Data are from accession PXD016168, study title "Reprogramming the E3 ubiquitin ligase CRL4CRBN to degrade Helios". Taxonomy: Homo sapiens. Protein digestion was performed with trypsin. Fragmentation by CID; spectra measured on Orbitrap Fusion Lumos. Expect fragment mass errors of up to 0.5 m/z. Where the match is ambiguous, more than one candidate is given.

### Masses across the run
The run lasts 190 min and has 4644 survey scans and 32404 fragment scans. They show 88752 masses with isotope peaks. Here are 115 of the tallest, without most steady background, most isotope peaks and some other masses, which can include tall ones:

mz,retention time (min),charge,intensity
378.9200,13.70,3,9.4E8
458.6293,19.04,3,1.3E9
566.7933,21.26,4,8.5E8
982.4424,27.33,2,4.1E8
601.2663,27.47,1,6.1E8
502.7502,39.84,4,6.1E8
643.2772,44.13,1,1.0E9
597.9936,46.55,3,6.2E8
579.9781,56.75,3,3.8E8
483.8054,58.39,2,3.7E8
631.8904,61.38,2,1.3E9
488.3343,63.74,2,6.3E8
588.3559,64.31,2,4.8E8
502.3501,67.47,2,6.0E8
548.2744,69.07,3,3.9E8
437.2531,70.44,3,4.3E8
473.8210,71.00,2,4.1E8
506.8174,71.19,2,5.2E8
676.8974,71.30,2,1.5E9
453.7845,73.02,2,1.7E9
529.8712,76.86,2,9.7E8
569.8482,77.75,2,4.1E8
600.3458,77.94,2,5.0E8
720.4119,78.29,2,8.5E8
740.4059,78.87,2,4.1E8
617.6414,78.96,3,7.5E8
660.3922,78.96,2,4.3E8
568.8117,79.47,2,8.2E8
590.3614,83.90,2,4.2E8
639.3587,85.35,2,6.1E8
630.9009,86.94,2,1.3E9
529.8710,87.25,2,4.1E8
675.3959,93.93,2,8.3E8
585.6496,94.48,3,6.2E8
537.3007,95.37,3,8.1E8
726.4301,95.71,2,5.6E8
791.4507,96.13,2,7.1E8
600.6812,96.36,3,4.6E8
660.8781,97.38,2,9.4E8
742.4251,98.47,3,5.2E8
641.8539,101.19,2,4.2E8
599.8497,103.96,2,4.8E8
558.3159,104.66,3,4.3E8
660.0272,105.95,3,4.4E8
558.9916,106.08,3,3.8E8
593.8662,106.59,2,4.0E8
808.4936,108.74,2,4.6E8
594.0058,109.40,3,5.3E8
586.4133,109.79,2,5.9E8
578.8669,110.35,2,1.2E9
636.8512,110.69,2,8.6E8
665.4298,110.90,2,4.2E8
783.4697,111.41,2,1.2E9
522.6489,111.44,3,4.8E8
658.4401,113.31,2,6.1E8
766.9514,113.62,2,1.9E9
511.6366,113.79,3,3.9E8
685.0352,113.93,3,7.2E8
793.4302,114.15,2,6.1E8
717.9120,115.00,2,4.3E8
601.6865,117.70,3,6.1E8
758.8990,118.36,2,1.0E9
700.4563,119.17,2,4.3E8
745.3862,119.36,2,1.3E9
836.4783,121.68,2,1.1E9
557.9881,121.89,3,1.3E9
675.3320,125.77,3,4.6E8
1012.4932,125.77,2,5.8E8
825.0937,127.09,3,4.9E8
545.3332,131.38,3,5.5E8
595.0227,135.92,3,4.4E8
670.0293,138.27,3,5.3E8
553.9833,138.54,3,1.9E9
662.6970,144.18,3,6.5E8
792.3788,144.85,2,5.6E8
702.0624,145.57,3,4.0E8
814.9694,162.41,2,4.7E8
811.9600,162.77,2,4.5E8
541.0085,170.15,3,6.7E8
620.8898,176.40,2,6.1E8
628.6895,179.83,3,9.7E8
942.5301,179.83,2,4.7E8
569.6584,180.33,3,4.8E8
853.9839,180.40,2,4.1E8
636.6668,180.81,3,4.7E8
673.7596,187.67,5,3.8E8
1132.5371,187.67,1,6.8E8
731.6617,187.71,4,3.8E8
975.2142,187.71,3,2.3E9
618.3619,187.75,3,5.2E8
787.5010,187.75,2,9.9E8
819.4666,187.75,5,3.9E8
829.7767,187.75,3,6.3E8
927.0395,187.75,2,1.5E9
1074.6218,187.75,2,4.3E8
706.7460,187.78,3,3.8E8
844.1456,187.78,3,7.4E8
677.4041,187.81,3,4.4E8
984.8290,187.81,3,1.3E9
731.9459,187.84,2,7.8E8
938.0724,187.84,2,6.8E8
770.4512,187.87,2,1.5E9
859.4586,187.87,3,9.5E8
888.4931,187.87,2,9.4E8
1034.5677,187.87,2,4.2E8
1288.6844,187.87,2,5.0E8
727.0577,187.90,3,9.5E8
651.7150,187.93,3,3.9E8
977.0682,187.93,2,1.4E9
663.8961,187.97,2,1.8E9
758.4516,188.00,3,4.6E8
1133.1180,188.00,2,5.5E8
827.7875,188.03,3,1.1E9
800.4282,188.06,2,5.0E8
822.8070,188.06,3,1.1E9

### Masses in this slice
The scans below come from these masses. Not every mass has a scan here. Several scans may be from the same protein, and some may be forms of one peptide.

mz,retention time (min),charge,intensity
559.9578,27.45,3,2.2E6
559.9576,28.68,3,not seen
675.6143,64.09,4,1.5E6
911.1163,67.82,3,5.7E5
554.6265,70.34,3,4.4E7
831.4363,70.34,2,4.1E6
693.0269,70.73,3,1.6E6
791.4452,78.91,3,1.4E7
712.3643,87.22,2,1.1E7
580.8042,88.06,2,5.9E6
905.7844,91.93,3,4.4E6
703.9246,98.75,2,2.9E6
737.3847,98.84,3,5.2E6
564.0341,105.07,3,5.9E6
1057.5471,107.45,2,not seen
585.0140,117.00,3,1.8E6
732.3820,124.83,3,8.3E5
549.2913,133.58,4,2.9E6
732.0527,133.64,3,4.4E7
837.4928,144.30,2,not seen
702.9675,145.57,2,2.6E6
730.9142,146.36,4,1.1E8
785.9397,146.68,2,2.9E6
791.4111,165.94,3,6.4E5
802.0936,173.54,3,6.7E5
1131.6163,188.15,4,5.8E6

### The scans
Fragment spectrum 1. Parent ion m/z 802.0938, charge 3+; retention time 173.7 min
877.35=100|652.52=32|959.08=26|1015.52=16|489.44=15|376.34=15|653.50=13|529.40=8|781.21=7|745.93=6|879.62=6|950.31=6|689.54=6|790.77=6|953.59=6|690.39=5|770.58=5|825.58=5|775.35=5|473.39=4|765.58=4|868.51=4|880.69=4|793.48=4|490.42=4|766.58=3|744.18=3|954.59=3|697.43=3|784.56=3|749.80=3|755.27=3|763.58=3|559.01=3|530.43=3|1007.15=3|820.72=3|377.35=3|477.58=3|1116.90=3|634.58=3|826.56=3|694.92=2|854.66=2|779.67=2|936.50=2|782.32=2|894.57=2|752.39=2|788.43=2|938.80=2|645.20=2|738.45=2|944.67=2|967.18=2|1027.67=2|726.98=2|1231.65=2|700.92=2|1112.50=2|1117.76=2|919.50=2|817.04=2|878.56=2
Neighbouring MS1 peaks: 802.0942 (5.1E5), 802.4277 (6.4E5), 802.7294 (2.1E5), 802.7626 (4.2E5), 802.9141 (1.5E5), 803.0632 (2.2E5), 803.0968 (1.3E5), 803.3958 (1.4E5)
Peptide: [TMT6plex]-AVEPAQQYDM[Oxidation]FNIYIK[TMT6plex]
Certainty: 99%
Peak identities: 376.34 = y1+; 377.35 = y1+ isotope; 489.44 = y2+; 490.42 = y2+ isotope; 529.40 = b3+; 530.43 = b3+ isotope; 559.01 = b8++; 652.52 = y3+; 653.50 = y3+ isotope; 697.43 = b5+; 763.58 = b11++; 765.58 = y4+; 825.58 = b6+; 826.56 = b6+ isotope; 854.66 = y11++; 877.35 = b13++; 879.62 = y5+; 880.69 = y5+ isotope; 953.59 = b7+; 954.59 = b7+ isotope; 1231.65 = b9+

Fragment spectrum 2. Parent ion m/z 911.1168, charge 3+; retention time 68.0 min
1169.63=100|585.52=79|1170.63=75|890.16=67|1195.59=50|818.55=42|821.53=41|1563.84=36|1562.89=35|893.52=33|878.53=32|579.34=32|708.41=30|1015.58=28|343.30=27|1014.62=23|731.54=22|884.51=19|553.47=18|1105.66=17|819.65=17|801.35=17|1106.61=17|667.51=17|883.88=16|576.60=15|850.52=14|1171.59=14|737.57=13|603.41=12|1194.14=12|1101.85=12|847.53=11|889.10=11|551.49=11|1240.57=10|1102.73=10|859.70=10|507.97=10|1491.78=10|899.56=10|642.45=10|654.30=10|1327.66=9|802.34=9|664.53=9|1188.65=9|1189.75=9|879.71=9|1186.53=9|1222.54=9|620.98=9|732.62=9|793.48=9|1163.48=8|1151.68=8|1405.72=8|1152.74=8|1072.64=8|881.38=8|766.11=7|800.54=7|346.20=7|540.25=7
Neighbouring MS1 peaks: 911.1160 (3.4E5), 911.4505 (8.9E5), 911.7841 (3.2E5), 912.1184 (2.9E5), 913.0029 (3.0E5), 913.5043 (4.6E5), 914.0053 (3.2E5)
Peptide: [TMT6plex]-IPYQSPVSSSESAPGTIM[Oxidation]NGHGGGR
Certainty: 99%
Peak identities: 343.30 = b1+; 346.20 = y4+; 540.25 = y6+; 551.49 = b8++; 585.52 = y12++; 603.41 = b3+; 620.98 = y13++; 654.30 = y7+; 664.53 = y14++; 731.54 = b4+; 732.62 = b4+ isotope; 737.57 = b12-H2O++; 800.54 = b5-H2O+; 801.35 = y8+; 802.34 = y8+ isotope; 818.55 = b5+; 819.65 = b5+ isotope; 821.53 = b14-H2O++; 859.70 = y18++; 1014.62 = b7+; 1015.58 = y10+; 1072.64 = y11+; 1169.63 = y12+; 1170.63 = y12+ isotope; 1188.65 = b9+; 1240.57 = y13+; 1327.66 = y14+; 1491.78 = b12+; 1562.89 = b13+; 1563.84 = b13+ isotope

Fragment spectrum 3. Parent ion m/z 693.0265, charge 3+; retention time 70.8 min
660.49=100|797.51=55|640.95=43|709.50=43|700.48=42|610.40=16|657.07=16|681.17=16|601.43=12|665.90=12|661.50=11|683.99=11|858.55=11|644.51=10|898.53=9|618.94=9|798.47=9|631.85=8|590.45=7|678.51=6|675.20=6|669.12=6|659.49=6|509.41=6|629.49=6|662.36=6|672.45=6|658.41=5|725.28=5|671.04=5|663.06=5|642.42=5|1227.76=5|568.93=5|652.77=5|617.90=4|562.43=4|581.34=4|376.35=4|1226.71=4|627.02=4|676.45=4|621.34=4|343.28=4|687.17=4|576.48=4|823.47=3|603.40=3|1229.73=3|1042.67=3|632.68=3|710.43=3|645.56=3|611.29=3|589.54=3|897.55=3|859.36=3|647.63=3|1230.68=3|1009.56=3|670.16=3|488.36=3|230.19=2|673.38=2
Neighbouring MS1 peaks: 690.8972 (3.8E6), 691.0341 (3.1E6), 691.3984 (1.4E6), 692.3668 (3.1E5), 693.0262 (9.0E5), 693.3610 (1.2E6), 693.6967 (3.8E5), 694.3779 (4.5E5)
Peptide: none found

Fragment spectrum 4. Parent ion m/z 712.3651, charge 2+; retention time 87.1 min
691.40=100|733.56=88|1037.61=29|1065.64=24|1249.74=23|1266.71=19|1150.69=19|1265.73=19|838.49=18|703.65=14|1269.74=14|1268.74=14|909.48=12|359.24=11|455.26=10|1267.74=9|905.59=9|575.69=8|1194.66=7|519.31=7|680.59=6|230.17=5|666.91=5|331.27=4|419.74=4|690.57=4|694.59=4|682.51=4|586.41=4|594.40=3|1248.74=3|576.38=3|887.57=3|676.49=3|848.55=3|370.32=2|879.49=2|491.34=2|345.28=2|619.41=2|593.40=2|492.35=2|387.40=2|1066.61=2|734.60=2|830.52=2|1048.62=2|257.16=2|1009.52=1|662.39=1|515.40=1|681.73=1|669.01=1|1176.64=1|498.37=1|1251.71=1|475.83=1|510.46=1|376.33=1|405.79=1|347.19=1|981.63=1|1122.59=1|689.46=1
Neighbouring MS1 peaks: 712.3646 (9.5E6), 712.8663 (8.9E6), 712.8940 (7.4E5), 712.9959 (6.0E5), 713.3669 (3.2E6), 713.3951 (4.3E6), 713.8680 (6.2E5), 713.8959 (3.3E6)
Peptide: [TMT6plex]-EC[Carbamidomethyl]GDFAQLVR
Certainty: 99%
Peak identities: 331.27 = a1+; 359.24 = b1+; 370.32 = y3-NH3+; 387.40 = y3+; 491.34 = a2+; 515.40 = y4+; 519.31 = b2+; 576.38 = b3+; 586.41 = y5+; 691.40 = b4+; 703.65 = precursor-H2O++; 733.56 = y6+; 734.60 = y6+ isotope; 838.49 = b5+; 848.55 = y7+; 887.57 = y8-H2O+; 905.59 = y8+; 909.48 = b6+; 1037.61 = b7+; 1065.64 = y9+; 1066.61 = y9+ isotope; 1150.69 = b8+; 1249.74 = b9+

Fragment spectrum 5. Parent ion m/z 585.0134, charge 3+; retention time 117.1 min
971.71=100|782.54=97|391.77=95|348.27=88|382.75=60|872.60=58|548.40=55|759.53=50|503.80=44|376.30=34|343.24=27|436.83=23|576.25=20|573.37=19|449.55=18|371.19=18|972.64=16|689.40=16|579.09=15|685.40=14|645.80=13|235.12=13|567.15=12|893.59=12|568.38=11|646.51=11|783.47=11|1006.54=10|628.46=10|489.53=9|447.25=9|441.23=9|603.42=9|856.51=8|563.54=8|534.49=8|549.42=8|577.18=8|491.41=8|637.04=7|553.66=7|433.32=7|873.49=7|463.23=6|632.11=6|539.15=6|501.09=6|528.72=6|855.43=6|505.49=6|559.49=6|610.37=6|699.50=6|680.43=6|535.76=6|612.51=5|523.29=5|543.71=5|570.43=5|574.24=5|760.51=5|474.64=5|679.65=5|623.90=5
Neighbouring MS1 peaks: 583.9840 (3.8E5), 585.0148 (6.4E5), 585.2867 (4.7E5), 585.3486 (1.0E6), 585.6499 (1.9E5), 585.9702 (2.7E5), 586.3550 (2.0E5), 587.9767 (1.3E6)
Peptide: [TMT6plex]-DTLSILVPHGDK[TMT6plex]
Certainty: 99%
Peak identities: 343.24 = y4++; 376.30 = y1+; 391.77 = y5++; 436.83 = b6++ or y10+++; 441.23 = y6++; 491.41 = y2+; 548.40 = y3+; 549.42 = y3+ isotope; 559.49 = b3+; 579.09 = precursor-H2O+++; 603.42 = b9++; 628.46 = b4-H2O+; 632.11 = b10++; 646.51 = b4+; 680.43 = b11-H2O++; 685.40 = y4+; 689.40 = b11++; 759.53 = b5+; 760.51 = b5+ isotope; 782.54 = y5+; 783.47 = y5+ isotope; 872.60 = b6+; 873.49 = b6+ isotope; 971.71 = b7+; 972.64 = b7+ isotope

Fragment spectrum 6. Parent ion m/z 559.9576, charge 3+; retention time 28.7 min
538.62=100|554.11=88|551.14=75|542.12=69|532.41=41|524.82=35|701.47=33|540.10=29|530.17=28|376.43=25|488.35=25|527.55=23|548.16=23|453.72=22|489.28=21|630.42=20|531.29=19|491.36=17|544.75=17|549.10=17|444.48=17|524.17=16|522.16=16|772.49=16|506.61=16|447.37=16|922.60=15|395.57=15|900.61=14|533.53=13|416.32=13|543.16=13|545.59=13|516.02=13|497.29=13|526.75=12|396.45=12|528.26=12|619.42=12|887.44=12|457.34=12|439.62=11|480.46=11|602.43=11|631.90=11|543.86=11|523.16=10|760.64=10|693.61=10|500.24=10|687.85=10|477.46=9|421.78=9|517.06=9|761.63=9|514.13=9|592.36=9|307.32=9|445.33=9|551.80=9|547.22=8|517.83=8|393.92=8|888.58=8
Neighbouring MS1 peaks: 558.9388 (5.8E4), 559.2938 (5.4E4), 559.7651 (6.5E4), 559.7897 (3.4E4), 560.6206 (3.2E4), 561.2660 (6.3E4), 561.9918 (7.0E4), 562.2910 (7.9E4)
Peptide: [TMT6plex]-YHTM[Oxidation]QAAVDAVAR
Certainty: 99%
Peak identities: 416.32 = y4+; 531.29 = y5+; 554.11 = precursor-H2O+++; 630.42 = y6+; 631.90 = b9++; 701.47 = y7+; 772.49 = y8+; 900.61 = y9+

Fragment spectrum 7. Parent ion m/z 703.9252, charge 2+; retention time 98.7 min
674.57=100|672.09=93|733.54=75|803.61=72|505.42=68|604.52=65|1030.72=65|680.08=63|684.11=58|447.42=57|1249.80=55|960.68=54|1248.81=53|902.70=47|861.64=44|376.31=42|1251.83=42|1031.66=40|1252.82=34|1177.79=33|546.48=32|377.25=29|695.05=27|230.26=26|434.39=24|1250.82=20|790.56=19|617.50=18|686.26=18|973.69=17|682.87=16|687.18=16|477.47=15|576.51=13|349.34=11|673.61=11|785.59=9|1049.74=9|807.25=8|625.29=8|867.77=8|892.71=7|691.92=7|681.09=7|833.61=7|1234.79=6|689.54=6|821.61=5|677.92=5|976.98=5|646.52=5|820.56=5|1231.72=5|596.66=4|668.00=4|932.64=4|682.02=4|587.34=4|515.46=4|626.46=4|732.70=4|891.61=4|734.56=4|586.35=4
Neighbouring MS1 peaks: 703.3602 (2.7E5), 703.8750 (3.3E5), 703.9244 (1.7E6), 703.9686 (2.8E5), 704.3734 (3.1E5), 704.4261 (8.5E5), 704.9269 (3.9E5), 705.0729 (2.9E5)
Peptide: [TMT6plex]-FGAVEGAVAK[TMT6plex]
Certainty: 99%
Peak identities: 349.34 = a1+; 376.31 = y1+; 434.39 = b2+; 447.42 = y2+; 477.47 = a3+; 505.42 = b3+; 546.48 = y3+; 576.51 = a4+; 586.35 = b4-H2O+; 604.52 = b4+; 617.50 = y4+; 674.57 = y5+; 695.05 = precursor-H2O++; 733.54 = b5+; 734.56 = b5+ isotope; 785.59 = y6-H2O+; 790.56 = b6+; 803.61 = y6+; 833.61 = a7+; 861.64 = b7+; 902.70 = y7+; 932.64 = a8+; 960.68 = b8+; 973.69 = y8+; 1030.72 = y9+

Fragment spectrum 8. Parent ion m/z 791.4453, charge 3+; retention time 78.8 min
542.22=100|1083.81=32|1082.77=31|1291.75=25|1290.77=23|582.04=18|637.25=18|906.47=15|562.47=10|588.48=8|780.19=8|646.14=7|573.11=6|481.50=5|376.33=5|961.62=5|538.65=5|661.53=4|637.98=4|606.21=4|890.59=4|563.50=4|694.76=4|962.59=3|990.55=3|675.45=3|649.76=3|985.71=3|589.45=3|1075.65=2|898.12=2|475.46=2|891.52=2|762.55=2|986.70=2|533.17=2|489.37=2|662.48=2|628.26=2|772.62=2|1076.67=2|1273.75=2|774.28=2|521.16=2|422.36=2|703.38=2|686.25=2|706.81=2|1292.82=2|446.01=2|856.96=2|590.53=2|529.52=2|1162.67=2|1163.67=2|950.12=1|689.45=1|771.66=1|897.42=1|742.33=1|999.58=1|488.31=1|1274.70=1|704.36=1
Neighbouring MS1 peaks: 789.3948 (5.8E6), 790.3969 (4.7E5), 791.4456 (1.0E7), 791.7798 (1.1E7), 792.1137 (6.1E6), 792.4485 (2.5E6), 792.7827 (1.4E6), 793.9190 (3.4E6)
Peptide: [TMT6plex]-TSAVSSQANSQPPVQVSVK[TMT6plex]
Certainty: 99%
Peak identities: 376.33 = y1+; 475.46 = y2+; 489.37 = b3+; 542.22 = y8++; 562.47 = y3+; 563.50 = y3+ isotope; 582.04 = b10++; 588.48 = b4+; 589.45 = b4+ isotope; 606.21 = y9++; 637.25 = b11-H2O++; 646.14 = b11++; 649.76 = y10++; 661.53 = y4+; 662.48 = y4+ isotope; 675.45 = b5+; 762.55 = b6+; 890.59 = b7+; 891.52 = b7+ isotope; 906.47 = b16++; 961.62 = b8+; 962.59 = b8+ isotope; 985.71 = y7+; 1075.65 = b9+; 1076.67 = b9+ isotope; 1082.77 = y8+; 1162.67 = b10+; 1290.77 = b11+

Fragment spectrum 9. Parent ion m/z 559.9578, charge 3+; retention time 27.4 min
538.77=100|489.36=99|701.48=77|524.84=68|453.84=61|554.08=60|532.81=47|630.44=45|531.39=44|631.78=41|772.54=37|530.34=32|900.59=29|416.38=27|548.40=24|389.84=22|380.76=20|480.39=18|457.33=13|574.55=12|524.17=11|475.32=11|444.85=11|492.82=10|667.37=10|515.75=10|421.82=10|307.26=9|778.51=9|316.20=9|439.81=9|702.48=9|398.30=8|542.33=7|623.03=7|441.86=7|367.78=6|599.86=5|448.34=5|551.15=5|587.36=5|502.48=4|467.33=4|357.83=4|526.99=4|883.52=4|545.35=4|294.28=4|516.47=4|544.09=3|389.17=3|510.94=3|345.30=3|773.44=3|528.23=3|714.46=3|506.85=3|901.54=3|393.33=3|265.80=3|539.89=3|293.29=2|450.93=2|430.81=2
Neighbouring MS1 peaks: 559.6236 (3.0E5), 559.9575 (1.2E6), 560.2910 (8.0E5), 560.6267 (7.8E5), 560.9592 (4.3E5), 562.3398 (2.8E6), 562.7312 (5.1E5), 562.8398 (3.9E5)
Same precursor as scan 6. Recurring here: scan 6's b9++, y4+, y5+, y6+, y7+, y8+ and y9+.
Peptide: [TMT6plex]-YHTM[Oxidation]QAAVDAVAR
Certainty: 99%
Peak identities: 345.30 = y3+; 389.84 = b4++; 393.33 = b1+; 398.30 = y4-H2O+; 416.38 = y4+; 450.93 = y9++; 453.84 = b5++; 480.39 = b6-H2O++; 489.36 = b6++; 502.48 = a2+; 530.34 = b2+; 531.39 = y5+; 554.08 = precursor-H2O+++; 574.55 = b8++; 630.44 = y6+; 631.78 = b9++; 667.37 = b10++; 701.48 = y7+; 702.48 = y7+ isotope; 772.54 = y8+; 773.44 = y8+ isotope; 778.51 = b4+; 883.52 = y9-NH3+; 900.59 = y9+; 901.54 = y9+ isotope

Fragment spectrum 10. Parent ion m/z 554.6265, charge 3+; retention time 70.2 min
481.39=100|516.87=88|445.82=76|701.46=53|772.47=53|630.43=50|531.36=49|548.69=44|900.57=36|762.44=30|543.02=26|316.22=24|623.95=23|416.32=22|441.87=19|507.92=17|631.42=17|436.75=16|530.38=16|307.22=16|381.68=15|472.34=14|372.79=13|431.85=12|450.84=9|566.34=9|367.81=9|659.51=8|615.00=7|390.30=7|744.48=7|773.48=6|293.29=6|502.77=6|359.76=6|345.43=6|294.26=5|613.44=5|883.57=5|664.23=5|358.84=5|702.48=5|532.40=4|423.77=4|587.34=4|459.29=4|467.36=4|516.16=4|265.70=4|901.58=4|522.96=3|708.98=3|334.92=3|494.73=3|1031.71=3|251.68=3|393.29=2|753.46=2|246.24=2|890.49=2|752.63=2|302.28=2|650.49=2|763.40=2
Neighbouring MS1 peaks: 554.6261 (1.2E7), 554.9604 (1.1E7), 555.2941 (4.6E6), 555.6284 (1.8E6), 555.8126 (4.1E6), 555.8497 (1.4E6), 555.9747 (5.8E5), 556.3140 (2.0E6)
Compared with scan 6, this peptide measures about 15.99 Da lighter. The peaks in common include scan 6's y4+, y5+, y6+, y7+, y8+ and y9+. Moved by the same mass, divided by the ion's charge: that scan's b9++ to 623.95.
Peptide: [TMT6plex]-YHTMQAAVDAVAR
Certainty: 99%
Peak identities: 246.24 = y2+; 345.43 = y3+; 381.68 = b4++; 393.29 = b1+; 416.32 = y4+; 441.87 = y9-H2O++; 445.82 = b5++; 450.84 = y9++; 472.34 = b6-H2O++; 481.39 = b6++; 530.38 = b2+; 531.36 = y5+; 532.40 = y5+ isotope; 548.69 = precursor-H2O+++; 566.34 = b8++; 623.95 = b9++; 630.43 = y6+; 659.51 = b10++; 701.46 = y7+; 702.48 = y7+ isotope; 708.98 = b11++; 762.44 = b4+; 763.40 = b4+ isotope; 772.47 = y8+; 773.48 = y8+ isotope; 883.57 = y9-NH3+; 890.49 = b5+; 900.57 = y9+; 901.58 = y9+ isotope; 1031.71 = y10+

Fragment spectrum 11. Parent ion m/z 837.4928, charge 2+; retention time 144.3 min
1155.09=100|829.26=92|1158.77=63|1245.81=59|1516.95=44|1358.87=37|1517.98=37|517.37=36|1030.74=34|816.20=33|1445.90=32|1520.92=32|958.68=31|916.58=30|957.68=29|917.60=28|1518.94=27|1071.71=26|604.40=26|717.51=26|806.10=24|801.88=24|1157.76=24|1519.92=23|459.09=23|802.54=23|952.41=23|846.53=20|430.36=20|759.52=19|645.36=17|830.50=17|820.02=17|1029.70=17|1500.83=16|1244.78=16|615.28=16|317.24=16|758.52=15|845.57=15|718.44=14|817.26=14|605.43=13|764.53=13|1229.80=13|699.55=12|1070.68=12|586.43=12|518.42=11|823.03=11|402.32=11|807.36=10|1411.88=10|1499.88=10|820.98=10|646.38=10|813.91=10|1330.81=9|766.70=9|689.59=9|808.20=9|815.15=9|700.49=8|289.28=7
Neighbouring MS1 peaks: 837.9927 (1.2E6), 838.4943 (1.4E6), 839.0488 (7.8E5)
Peptide: [TMT6plex]-SLSSLQALQATVAR
Certainty: 99%
Peak identities: 289.28 = a1+; 317.24 = b1+; 402.32 = a2+; 430.36 = b2+; 517.37 = y5+ or b3+; 586.43 = b4-H2O+; 604.40 = b4+; 605.43 = b4+ isotope; 645.36 = y6+; 646.38 = y6+ isotope; 689.59 = a5+; 699.55 = b5-H2O+; 717.51 = b5+; 718.44 = b5+ isotope; 758.52 = y7+; 845.57 = b6+; 916.58 = b7+; 957.68 = y9+; 1029.70 = b8+; 1070.68 = y10+; 1157.76 = y11+ or b9+; 1244.78 = y12+; 1411.88 = b12-NH3+; 1499.88 = b13+

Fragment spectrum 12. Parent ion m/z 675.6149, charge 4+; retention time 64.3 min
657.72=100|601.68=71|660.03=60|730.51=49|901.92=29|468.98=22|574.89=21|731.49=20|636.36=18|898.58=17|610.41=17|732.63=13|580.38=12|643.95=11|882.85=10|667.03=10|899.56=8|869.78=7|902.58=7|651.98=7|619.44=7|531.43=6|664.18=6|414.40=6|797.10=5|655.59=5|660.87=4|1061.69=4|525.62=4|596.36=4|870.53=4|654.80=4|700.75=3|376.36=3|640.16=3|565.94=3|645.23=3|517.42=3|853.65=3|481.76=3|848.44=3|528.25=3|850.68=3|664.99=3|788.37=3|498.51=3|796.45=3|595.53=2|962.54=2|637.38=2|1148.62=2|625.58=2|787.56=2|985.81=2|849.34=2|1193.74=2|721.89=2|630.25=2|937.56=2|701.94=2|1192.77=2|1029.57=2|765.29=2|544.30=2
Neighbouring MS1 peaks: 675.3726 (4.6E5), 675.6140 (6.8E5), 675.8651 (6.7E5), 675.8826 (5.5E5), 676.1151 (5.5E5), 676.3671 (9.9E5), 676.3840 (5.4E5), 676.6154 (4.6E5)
Peptide: [TMT6plex]-LGQSDPAPLQHQM[Oxidation]DIYQK[TMT6plex]R
Certainty: 90%
Peak identities: 468.98 = y5++; 601.68 = y12+++; 657.72 = y14+++; 730.51 = b5+; 731.49 = b5+ isotope; 796.45 = y10++; 882.85 = b14++; 898.58 = b7+; 899.56 = b7+ isotope; 901.92 = y12++; 985.81 = y14++

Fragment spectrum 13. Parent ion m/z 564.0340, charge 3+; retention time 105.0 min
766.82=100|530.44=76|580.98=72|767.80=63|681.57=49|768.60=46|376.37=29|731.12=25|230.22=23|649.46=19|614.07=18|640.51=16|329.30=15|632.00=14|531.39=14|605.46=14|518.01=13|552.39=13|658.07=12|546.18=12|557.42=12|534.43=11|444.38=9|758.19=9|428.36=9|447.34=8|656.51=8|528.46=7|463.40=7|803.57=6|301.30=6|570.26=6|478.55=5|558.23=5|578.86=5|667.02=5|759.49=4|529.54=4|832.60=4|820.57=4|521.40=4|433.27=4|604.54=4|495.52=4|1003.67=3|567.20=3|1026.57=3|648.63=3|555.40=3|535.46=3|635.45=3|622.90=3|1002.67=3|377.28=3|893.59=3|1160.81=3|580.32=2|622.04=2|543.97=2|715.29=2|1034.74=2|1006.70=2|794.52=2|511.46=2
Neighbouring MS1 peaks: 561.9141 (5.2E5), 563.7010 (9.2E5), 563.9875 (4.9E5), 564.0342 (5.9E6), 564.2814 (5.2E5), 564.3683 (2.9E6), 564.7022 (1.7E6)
Peptide: [TMT6plex]-VVEVFK[TMT6plex]PGK[TMT6plex]
Certainty: 99%
Peak identities: 301.30 = a1+; 329.30 = b1+; 376.37 = y1+; 377.28 = y1+ isotope; 428.36 = b2+; 433.27 = y2+; 444.38 = y4++; 518.01 = y5++; 530.44 = y3+; 531.39 = y3+ isotope; 557.42 = b3+; 558.23 = b3+ isotope; 580.98 = b6++; 632.00 = y7++; 656.51 = b4+; 658.07 = b8++; 681.57 = y8++; 803.57 = b5+; 1034.74 = y5+; 1160.81 = b6+

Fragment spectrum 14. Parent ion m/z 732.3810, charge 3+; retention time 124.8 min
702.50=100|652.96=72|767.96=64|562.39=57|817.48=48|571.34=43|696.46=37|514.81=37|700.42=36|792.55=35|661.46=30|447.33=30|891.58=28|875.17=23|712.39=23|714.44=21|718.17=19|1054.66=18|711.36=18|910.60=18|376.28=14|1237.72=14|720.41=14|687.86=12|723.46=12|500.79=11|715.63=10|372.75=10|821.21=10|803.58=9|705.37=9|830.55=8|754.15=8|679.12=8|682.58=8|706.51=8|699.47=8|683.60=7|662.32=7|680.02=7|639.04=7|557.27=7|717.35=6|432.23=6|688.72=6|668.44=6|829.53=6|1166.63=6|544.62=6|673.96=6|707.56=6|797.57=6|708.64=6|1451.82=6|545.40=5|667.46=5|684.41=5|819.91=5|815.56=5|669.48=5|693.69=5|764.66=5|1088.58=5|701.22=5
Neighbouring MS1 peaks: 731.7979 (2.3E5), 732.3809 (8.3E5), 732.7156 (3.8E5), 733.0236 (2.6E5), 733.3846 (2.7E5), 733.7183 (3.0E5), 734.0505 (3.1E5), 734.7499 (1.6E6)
Peptide: [TMT6plex]-SDC[Carbamidomethyl]LGEHLYVMVN[Deamidated]AK[TMT6plex]
Certainty: 99%
Peak identities: 376.28 = y1+; 432.23 = b2+; 447.33 = y2+; 514.81 = b7++; 562.39 = y3+; 571.34 = b8++; 652.96 = y9++ or b9++; 661.46 = y4+; 662.32 = y4+ isotope; 702.50 = b10++; 705.37 = b4+; 717.35 = y10++; 767.96 = b11++; 792.55 = y5+; 817.48 = b12++; 875.17 = b13++; 891.58 = y6+; 910.60 = b14++; 1054.66 = y7+

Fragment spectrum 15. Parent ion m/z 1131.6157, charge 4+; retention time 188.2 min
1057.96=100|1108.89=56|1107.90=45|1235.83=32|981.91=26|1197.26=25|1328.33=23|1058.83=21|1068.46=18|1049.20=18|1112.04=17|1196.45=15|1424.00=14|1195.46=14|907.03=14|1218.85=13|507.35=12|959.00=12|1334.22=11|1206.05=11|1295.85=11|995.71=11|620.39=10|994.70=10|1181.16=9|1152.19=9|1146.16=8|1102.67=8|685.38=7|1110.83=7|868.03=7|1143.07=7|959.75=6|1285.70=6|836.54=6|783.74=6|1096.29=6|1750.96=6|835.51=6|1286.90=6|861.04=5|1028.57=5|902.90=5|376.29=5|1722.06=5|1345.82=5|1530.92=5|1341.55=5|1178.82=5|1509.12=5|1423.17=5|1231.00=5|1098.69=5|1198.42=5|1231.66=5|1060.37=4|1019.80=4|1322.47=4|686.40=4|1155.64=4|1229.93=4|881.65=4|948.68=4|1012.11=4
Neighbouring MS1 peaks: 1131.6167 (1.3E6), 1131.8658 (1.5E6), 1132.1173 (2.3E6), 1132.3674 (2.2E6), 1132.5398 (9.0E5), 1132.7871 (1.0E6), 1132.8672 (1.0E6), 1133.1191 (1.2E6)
Peptide: [TMT6plex]-EAPSAPVILPSAEQTTLEASSTPADMQNILAVLLSQLMK[TMT6plex]
Certainty: 90%
Peak identities: 376.29 = y1+; 507.35 = y2+; 620.39 = y3+; 685.38 = b5+; 835.51 = y5+; 881.65 = b7+; 948.68 = y6+; 994.70 = b8+; 1057.96 = y17++; 1068.46 = b19++; 1102.67 = b20-H2O++; 1107.90 = b9+; 1112.04 = b20++; 1146.16 = b21-H2O++; 1195.46 = y20++; 1206.05 = b22++; 1231.00 = y21++; 1231.66 = y9+

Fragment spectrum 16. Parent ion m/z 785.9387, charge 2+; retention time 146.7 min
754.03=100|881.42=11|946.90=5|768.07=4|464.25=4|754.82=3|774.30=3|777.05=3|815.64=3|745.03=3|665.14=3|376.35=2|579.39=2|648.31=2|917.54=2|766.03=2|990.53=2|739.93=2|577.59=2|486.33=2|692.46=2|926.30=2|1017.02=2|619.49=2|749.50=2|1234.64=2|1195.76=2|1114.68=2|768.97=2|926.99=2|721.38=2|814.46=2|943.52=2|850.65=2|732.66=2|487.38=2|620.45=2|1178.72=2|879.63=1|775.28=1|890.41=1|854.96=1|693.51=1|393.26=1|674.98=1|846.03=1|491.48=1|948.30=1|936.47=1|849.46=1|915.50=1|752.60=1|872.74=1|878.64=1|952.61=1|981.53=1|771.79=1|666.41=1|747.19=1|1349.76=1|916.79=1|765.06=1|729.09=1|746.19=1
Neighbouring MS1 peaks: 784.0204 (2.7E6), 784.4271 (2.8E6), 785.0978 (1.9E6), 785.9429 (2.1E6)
Peptide: [TMT6plex]-YWLM[Oxidation]LNEK[TMT6plex]
Certainty: 90%
Peak identities: 376.35 = y1+; 579.39 = b2+; 619.49 = y3+; 692.46 = b3+; 777.05 = precursor-H2O++

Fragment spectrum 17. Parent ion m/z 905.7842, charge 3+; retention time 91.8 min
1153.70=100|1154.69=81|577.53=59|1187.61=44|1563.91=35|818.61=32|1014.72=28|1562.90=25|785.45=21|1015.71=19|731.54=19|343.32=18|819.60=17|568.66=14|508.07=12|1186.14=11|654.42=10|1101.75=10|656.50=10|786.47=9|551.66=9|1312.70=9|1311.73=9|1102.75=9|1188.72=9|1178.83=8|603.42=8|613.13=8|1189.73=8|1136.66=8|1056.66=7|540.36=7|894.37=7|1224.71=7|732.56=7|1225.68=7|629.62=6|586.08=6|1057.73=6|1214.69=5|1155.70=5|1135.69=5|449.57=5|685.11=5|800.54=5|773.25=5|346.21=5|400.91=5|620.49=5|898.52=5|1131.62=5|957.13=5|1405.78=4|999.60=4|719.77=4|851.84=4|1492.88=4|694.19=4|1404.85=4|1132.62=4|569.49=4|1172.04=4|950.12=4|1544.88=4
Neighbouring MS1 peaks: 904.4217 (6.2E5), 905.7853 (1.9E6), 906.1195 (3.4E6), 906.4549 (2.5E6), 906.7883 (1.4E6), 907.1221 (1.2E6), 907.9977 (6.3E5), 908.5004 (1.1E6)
Relative to scan 2, this peptide measures about 16.00 Da lighter. The peaks in common include that scan's b4+, b5+, b7+, b8++, b13+, y4+, y6+ and y7+. Shifted by that mass, divided by the ion's charge: scan 2's y8+ to 785.45, y10+ to 999.60, y11+ to 1056.66, y12+ to 1153.70, y12++ to 577.53.
Peptide: [TMT6plex]-IPYQSPVSSSESAPGTIMNGHGGGR
Certainty: 99%
Peak identities: 343.32 = b1+; 346.21 = y4+; 508.07 = b7++; 540.36 = y6+; 551.66 = b8++; 577.53 = y12++; 603.42 = b3+; 613.13 = y13++; 654.42 = y7+; 656.50 = y14++; 731.54 = b4+; 732.56 = b4+ isotope; 785.45 = y8+; 786.47 = y8+ isotope; 800.54 = b5-H2O+; 818.61 = b5+; 819.60 = b5+ isotope; 898.52 = y9+; 957.13 = b17-H2O++; 999.60 = y10+; 1014.72 = b7+; 1015.71 = b7+ isotope; 1056.66 = y11+; 1057.73 = y11+ isotope; 1101.75 = b8+; 1102.75 = b8+ isotope; 1135.69 = y12-H2O+; 1136.66 = y12-NH3+; 1153.70 = y12+; 1154.69 = y12+ isotope; 1224.71 = y13+; 1225.68 = y13+ isotope; 1311.73 = y14+; 1312.70 = y14+ isotope; 1404.85 = b11+; 1405.78 = b11+ isotope; 1544.88 = b13-H2O+; 1562.90 = b13+

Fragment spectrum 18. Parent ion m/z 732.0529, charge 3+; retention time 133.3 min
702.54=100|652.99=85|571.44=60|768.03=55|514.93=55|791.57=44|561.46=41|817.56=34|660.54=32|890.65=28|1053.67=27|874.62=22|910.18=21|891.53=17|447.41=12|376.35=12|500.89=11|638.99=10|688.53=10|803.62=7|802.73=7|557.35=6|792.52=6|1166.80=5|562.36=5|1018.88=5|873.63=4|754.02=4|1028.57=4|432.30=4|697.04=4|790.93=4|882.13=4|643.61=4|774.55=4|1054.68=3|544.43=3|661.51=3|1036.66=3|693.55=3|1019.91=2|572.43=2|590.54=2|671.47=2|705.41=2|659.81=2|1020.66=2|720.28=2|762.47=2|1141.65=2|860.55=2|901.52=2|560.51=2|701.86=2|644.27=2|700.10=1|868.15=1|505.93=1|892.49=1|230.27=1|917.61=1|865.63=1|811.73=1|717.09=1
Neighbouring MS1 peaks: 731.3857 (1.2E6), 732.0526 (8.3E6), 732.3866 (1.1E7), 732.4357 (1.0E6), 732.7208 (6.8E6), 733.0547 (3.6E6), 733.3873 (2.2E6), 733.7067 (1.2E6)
Compared with scan 14, the neutral mass is about 0.98 Da lighter. The peaks in common include scan 14's b7++, b8++, b10++, b11++, b12++, b14++, y1+ and y2+.
Peptide: [TMT6plex]-SDC[Carbamidomethyl]LGEHLYVMVNAK[TMT6plex]
Certainty: 99%
Peak identities: 376.35 = y1+; 432.30 = b2+; 447.41 = y2+; 514.93 = b7++; 544.43 = y3-NH3+; 561.46 = y3+; 571.44 = b8++; 660.54 = y4+; 661.51 = y4+ isotope; 693.55 = b10-H2O++; 702.54 = b10++; 705.41 = b4+; 762.47 = b5+; 768.03 = b11++; 774.55 = y5-NH3+; 791.57 = y5+; 792.52 = y5+ isotope; 817.56 = b12++; 874.62 = b13++; 882.13 = y13++; 890.65 = y6+; 910.18 = b14++; 1028.57 = b7+; 1036.66 = y7-NH3+; 1053.67 = y7+; 1054.68 = y7+ isotope; 1141.65 = b8+; 1166.80 = y8+

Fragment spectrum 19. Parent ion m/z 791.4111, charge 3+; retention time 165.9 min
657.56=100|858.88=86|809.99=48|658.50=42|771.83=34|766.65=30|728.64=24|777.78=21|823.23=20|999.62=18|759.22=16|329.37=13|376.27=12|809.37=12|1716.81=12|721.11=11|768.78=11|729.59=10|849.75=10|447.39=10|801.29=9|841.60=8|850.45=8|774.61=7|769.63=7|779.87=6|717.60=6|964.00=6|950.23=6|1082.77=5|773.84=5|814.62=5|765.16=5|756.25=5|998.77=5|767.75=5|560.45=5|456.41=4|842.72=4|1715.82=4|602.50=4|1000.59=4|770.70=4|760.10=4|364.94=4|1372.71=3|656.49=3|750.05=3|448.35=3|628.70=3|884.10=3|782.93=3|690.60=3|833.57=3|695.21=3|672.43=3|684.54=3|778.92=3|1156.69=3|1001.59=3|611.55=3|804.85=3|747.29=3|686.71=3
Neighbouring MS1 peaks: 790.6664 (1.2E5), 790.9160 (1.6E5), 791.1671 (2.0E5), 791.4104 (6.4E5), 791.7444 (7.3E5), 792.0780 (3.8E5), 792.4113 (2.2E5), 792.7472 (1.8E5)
Peptide: [TMT6plex]-IIS[Phospho]NASC[Carbamidomethyl]TTNC[Carbamidomethyl]LAPLAK[TMT6plex]
Certainty: 95%
Peak identities: 329.37 = y4++; 364.94 = y5++; 376.27 = y1+; 447.39 = y2+; 448.35 = y2+ isotope; 456.41 = b2+; 560.45 = y3+; 657.56 = y4+; 658.50 = y4+ isotope; 717.60 = b11-H3PO4++; 728.64 = y5+; 729.59 = y5+ isotope; 759.22 = precursor-H3PO4+++; 766.65 = b11++; 782.93 = y12++; 809.37 = b13-H3PO4++ or y13-H2O++; 823.23 = b12++; 841.60 = y6+; 842.72 = y6+ isotope; 849.75 = b13-H2O++; 858.88 = b13++; 1156.69 = b8+; 1715.82 = b13+

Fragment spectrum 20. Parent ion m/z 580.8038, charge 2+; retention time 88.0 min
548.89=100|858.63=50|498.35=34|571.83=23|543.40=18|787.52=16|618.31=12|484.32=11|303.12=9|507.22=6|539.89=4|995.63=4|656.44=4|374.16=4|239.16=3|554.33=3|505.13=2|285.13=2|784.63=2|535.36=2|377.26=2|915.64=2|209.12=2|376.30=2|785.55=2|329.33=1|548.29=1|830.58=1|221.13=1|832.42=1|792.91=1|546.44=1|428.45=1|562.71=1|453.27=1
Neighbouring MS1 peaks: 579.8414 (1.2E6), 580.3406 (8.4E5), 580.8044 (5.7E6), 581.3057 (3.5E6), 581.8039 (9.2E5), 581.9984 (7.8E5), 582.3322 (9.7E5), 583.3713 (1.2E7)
Peptide: [TMT6plex]-VVDLMAHM[Oxidation]
Certainty: 99%
Peak identities: 303.12 = y2+; 374.16 = y3+; 498.35 = b7++; 505.13 = y4+; 543.40 = b3+; 571.83 = precursor-H2O++; 618.31 = y5+; 656.44 = b4+; 787.52 = b5+; 858.63 = b6+; 995.63 = b7+

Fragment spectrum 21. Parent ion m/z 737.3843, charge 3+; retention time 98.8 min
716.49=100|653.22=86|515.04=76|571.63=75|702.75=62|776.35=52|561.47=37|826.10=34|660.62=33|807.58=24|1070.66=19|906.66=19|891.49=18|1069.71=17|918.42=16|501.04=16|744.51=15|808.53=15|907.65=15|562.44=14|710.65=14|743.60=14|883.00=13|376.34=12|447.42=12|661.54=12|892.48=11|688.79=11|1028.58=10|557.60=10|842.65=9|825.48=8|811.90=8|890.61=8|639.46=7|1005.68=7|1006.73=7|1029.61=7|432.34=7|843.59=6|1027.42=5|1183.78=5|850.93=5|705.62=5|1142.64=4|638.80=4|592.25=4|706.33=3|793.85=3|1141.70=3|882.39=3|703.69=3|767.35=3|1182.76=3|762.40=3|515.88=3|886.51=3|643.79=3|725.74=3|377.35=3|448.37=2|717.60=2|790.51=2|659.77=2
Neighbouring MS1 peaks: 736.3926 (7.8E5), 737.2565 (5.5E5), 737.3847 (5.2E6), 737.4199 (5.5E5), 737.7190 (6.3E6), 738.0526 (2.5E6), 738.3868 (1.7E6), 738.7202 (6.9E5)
Relative to scan 18, this peptide measures about 15.99 Da heavier. Recurring here: scan 18's b7+, b7++, b8+, b8++, b10++, y1+, y2+ and y3+. Shifted by that mass, divided by the ion's charge: scan 18's b11++ to 776.35, b12++ to 825.48, b14++ to 918.42, y5+ to 807.58, y6+ to 906.66.
Peptide: [TMT6plex]-SDC[Carbamidomethyl]LGEHLYVM[Oxidation]VNAK[TMT6plex]
Certainty: 99%
Peak identities: 376.34 = y1+; 377.35 = y1+ isotope; 432.34 = b2+; 447.42 = y2+; 448.37 = y2+ isotope; 515.04 = b7++; 561.47 = y3+; 562.44 = y3+ isotope; 571.63 = b8++; 653.22 = b9++; 660.62 = y4+ or y9++; 702.75 = b10++; 744.51 = b5-H2O+ or y11-H2O++; 762.40 = b5+; 776.35 = b11++; 790.51 = y5-NH3+; 807.58 = y5+; 808.53 = y5+ isotope; 825.48 = b12++; 891.49 = b6+; 892.48 = b6+ isotope; 906.66 = y6+; 918.42 = b14++; 1028.58 = b7+; 1029.61 = b7+ isotope; 1069.71 = y7+; 1141.70 = b8+; 1182.76 = y8+

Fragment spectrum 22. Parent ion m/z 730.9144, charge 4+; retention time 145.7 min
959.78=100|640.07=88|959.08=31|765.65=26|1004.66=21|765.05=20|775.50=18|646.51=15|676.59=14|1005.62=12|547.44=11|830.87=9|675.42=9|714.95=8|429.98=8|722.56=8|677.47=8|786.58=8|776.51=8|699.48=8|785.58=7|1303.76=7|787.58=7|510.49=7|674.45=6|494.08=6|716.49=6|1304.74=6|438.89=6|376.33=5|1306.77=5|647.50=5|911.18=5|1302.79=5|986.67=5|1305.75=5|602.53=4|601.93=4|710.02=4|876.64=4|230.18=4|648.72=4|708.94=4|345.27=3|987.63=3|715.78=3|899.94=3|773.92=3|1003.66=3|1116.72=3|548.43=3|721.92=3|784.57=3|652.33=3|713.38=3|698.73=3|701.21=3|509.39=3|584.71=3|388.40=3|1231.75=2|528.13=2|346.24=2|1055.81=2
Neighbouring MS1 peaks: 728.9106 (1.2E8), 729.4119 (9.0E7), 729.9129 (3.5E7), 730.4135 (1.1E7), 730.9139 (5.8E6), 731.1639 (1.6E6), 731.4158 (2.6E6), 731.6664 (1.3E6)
Peptide: [TMT6plex]-AFVVETQPC[Carbamidomethyl]MPQTPHRPLILK[TMT6plex]
Certainty: 99%
Peak identities: 376.33 = y1+; 547.44 = b3+; 548.43 = b3+ isotope; 602.53 = y3+; 640.07 = y14+++; 646.51 = b4+; 647.50 = b4+ isotope; 676.59 = y15-H2O+++; 765.05 = y11++; 775.50 = b5+; 776.51 = b5+ isotope; 830.87 = y12++; 876.64 = b6+; 959.08 = y14++; 986.67 = b7-H2O+; 1004.66 = b7+; 1005.62 = b7+ isotope

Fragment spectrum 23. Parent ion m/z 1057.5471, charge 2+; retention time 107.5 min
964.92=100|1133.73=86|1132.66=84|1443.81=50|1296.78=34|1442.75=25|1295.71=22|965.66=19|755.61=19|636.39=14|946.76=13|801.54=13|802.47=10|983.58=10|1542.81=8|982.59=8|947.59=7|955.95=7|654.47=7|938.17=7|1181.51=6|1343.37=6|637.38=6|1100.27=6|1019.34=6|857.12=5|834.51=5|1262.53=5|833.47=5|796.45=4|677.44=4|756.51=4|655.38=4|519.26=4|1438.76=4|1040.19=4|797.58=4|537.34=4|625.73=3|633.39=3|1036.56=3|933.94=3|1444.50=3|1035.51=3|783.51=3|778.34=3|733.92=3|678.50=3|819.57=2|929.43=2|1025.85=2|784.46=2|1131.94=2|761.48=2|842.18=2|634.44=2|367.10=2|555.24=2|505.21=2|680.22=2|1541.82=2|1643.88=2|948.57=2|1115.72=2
Peptide: SVPTSTVFYPSDGVATEK[TMT6plex]
Certainty: 99%
Peak identities: 367.10 = b4-H2O+; 505.21 = y2+; 555.24 = b6-H2O+; 654.47 = b7-H2O+; 655.38 = b7-H2O+ isotope; 677.44 = y4+; 678.50 = y4+ isotope; 801.54 = b8-H2O+; 819.57 = b8+; 833.47 = y6+; 964.92 = y16++; 982.59 = b9+; 1035.51 = y8+; 1132.66 = y9+; 1295.71 = y10+; 1442.75 = y11+; 1541.82 = y12+

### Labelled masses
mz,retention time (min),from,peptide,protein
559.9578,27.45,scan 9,[TMT6plex]-YHTM[Oxidation]QAAVDAVAR,NOC4L
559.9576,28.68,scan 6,[TMT6plex]-YHTM[Oxidation]QAAVDAVAR,NOC4L
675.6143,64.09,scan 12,[TMT6plex]-LGQSDPAPLQHQM[Oxidation]DIYQK[TMT6plex]R,TKT
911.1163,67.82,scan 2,[TMT6plex]-IPYQSPVSSSESAPGTIM[Oxidation]NGHGGGR,UBAP2
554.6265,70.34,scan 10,[TMT6plex]-YHTMQAAVDAVAR,NOC4L
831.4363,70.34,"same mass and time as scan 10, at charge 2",[TMT6plex]-YHTMQAAVDAVAR,NOC4L
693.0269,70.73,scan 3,unassigned,-
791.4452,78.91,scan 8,[TMT6plex]-TSAVSSQANSQPPVQVSVK[TMT6plex],CDK12
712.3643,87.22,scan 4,[TMT6plex]-EC[Carbamidomethyl]GDFAQLVR,UBASH3A
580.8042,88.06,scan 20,[TMT6plex]-VVDLMAHM[Oxidation],GAPDH
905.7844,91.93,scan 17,[TMT6plex]-IPYQSPVSSSESAPGTIMNGHGGGR,UBAP2
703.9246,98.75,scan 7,[TMT6plex]-FGAVEGAVAK[TMT6plex],PTGES2
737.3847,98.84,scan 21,[TMT6plex]-SDC[Carbamidomethyl]LGEHLYVM[Oxidation]VNAK[TMT6plex],CLNS1A
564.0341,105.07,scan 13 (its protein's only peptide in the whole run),[TMT6plex]-VVEVFK[TMT6plex]PGK[TMT6plex],AMD1 (rests on one peptide)
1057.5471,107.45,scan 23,SVPTSTVFYPSDGVATEK[TMT6plex],TKT
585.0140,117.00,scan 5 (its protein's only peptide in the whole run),[TMT6plex]-DTLSILVPHGDK[TMT6plex],FNIP1 (rests on one peptide)
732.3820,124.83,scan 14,[TMT6plex]-SDC[Carbamidomethyl]LGEHLYVMVN[Deamidated]AK[TMT6plex],CLNS1A
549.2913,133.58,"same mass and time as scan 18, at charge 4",[TMT6plex]-SDC[Carbamidomethyl]LGEHLYVMVNAK[TMT6plex],CLNS1A
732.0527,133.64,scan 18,[TMT6plex]-SDC[Carbamidomethyl]LGEHLYVMVNAK[TMT6plex],CLNS1A
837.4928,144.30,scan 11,[TMT6plex]-SLSSLQALQATVAR,UBASH3A
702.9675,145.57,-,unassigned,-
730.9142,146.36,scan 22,[TMT6plex]-AFVVETQPC[Carbamidomethyl]MPQTPHRPLILK[TMT6plex],STAT2
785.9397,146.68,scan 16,[TMT6plex]-YWLM[Oxidation]LNEK[TMT6plex],PTGES2
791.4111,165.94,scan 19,[TMT6plex]-IIS[Phospho]NASC[Carbamidomethyl]TTNC[Carbamidomethyl]LAPLAK[TMT6plex],GAPDH
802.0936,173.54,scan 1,[TMT6plex]-AVEPAQQYDM[Oxidation]FNIYIK[TMT6plex],XAB2
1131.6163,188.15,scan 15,[TMT6plex]-EAPSAPVILPSAEQTTLEASSTPADMQNILAVLLSQLMK[TMT6plex],CDK12

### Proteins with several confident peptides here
- Scans 4 and 11: 2 peptides of Ubiquitin-associated and SH3 domain-containing protein A (UBASH3A, P57075). These scans cover residues 382-395 and 606-615 of its 661 residues.
- Scans 7 and 16: 2 peptides of Prostaglandin E synthase 2 (PTGES2, Q9H7Z7). These scans cover residues 209-216 and 270-279 of its 377 residues.
- Scans 8 and 15: 2 peptides of Cyclin-dependent kinase 12 (CDK12, Q9NYV4). These scans cover residues 592-610 and 1181-1219 of its 1490 residues.
- Scans 12 and 23: 2 peptides of Transketolase (TKT, P29401). These scans cover residues 187-205 and 439-456 of its 623 residues.
- Scans 19 and 20: 2 peptides of Glyceraldehyde-3-phosphate dehydrogenase (GAPDH, P04406). These scans cover residues 146-162 and 324-331 of its 335 residues.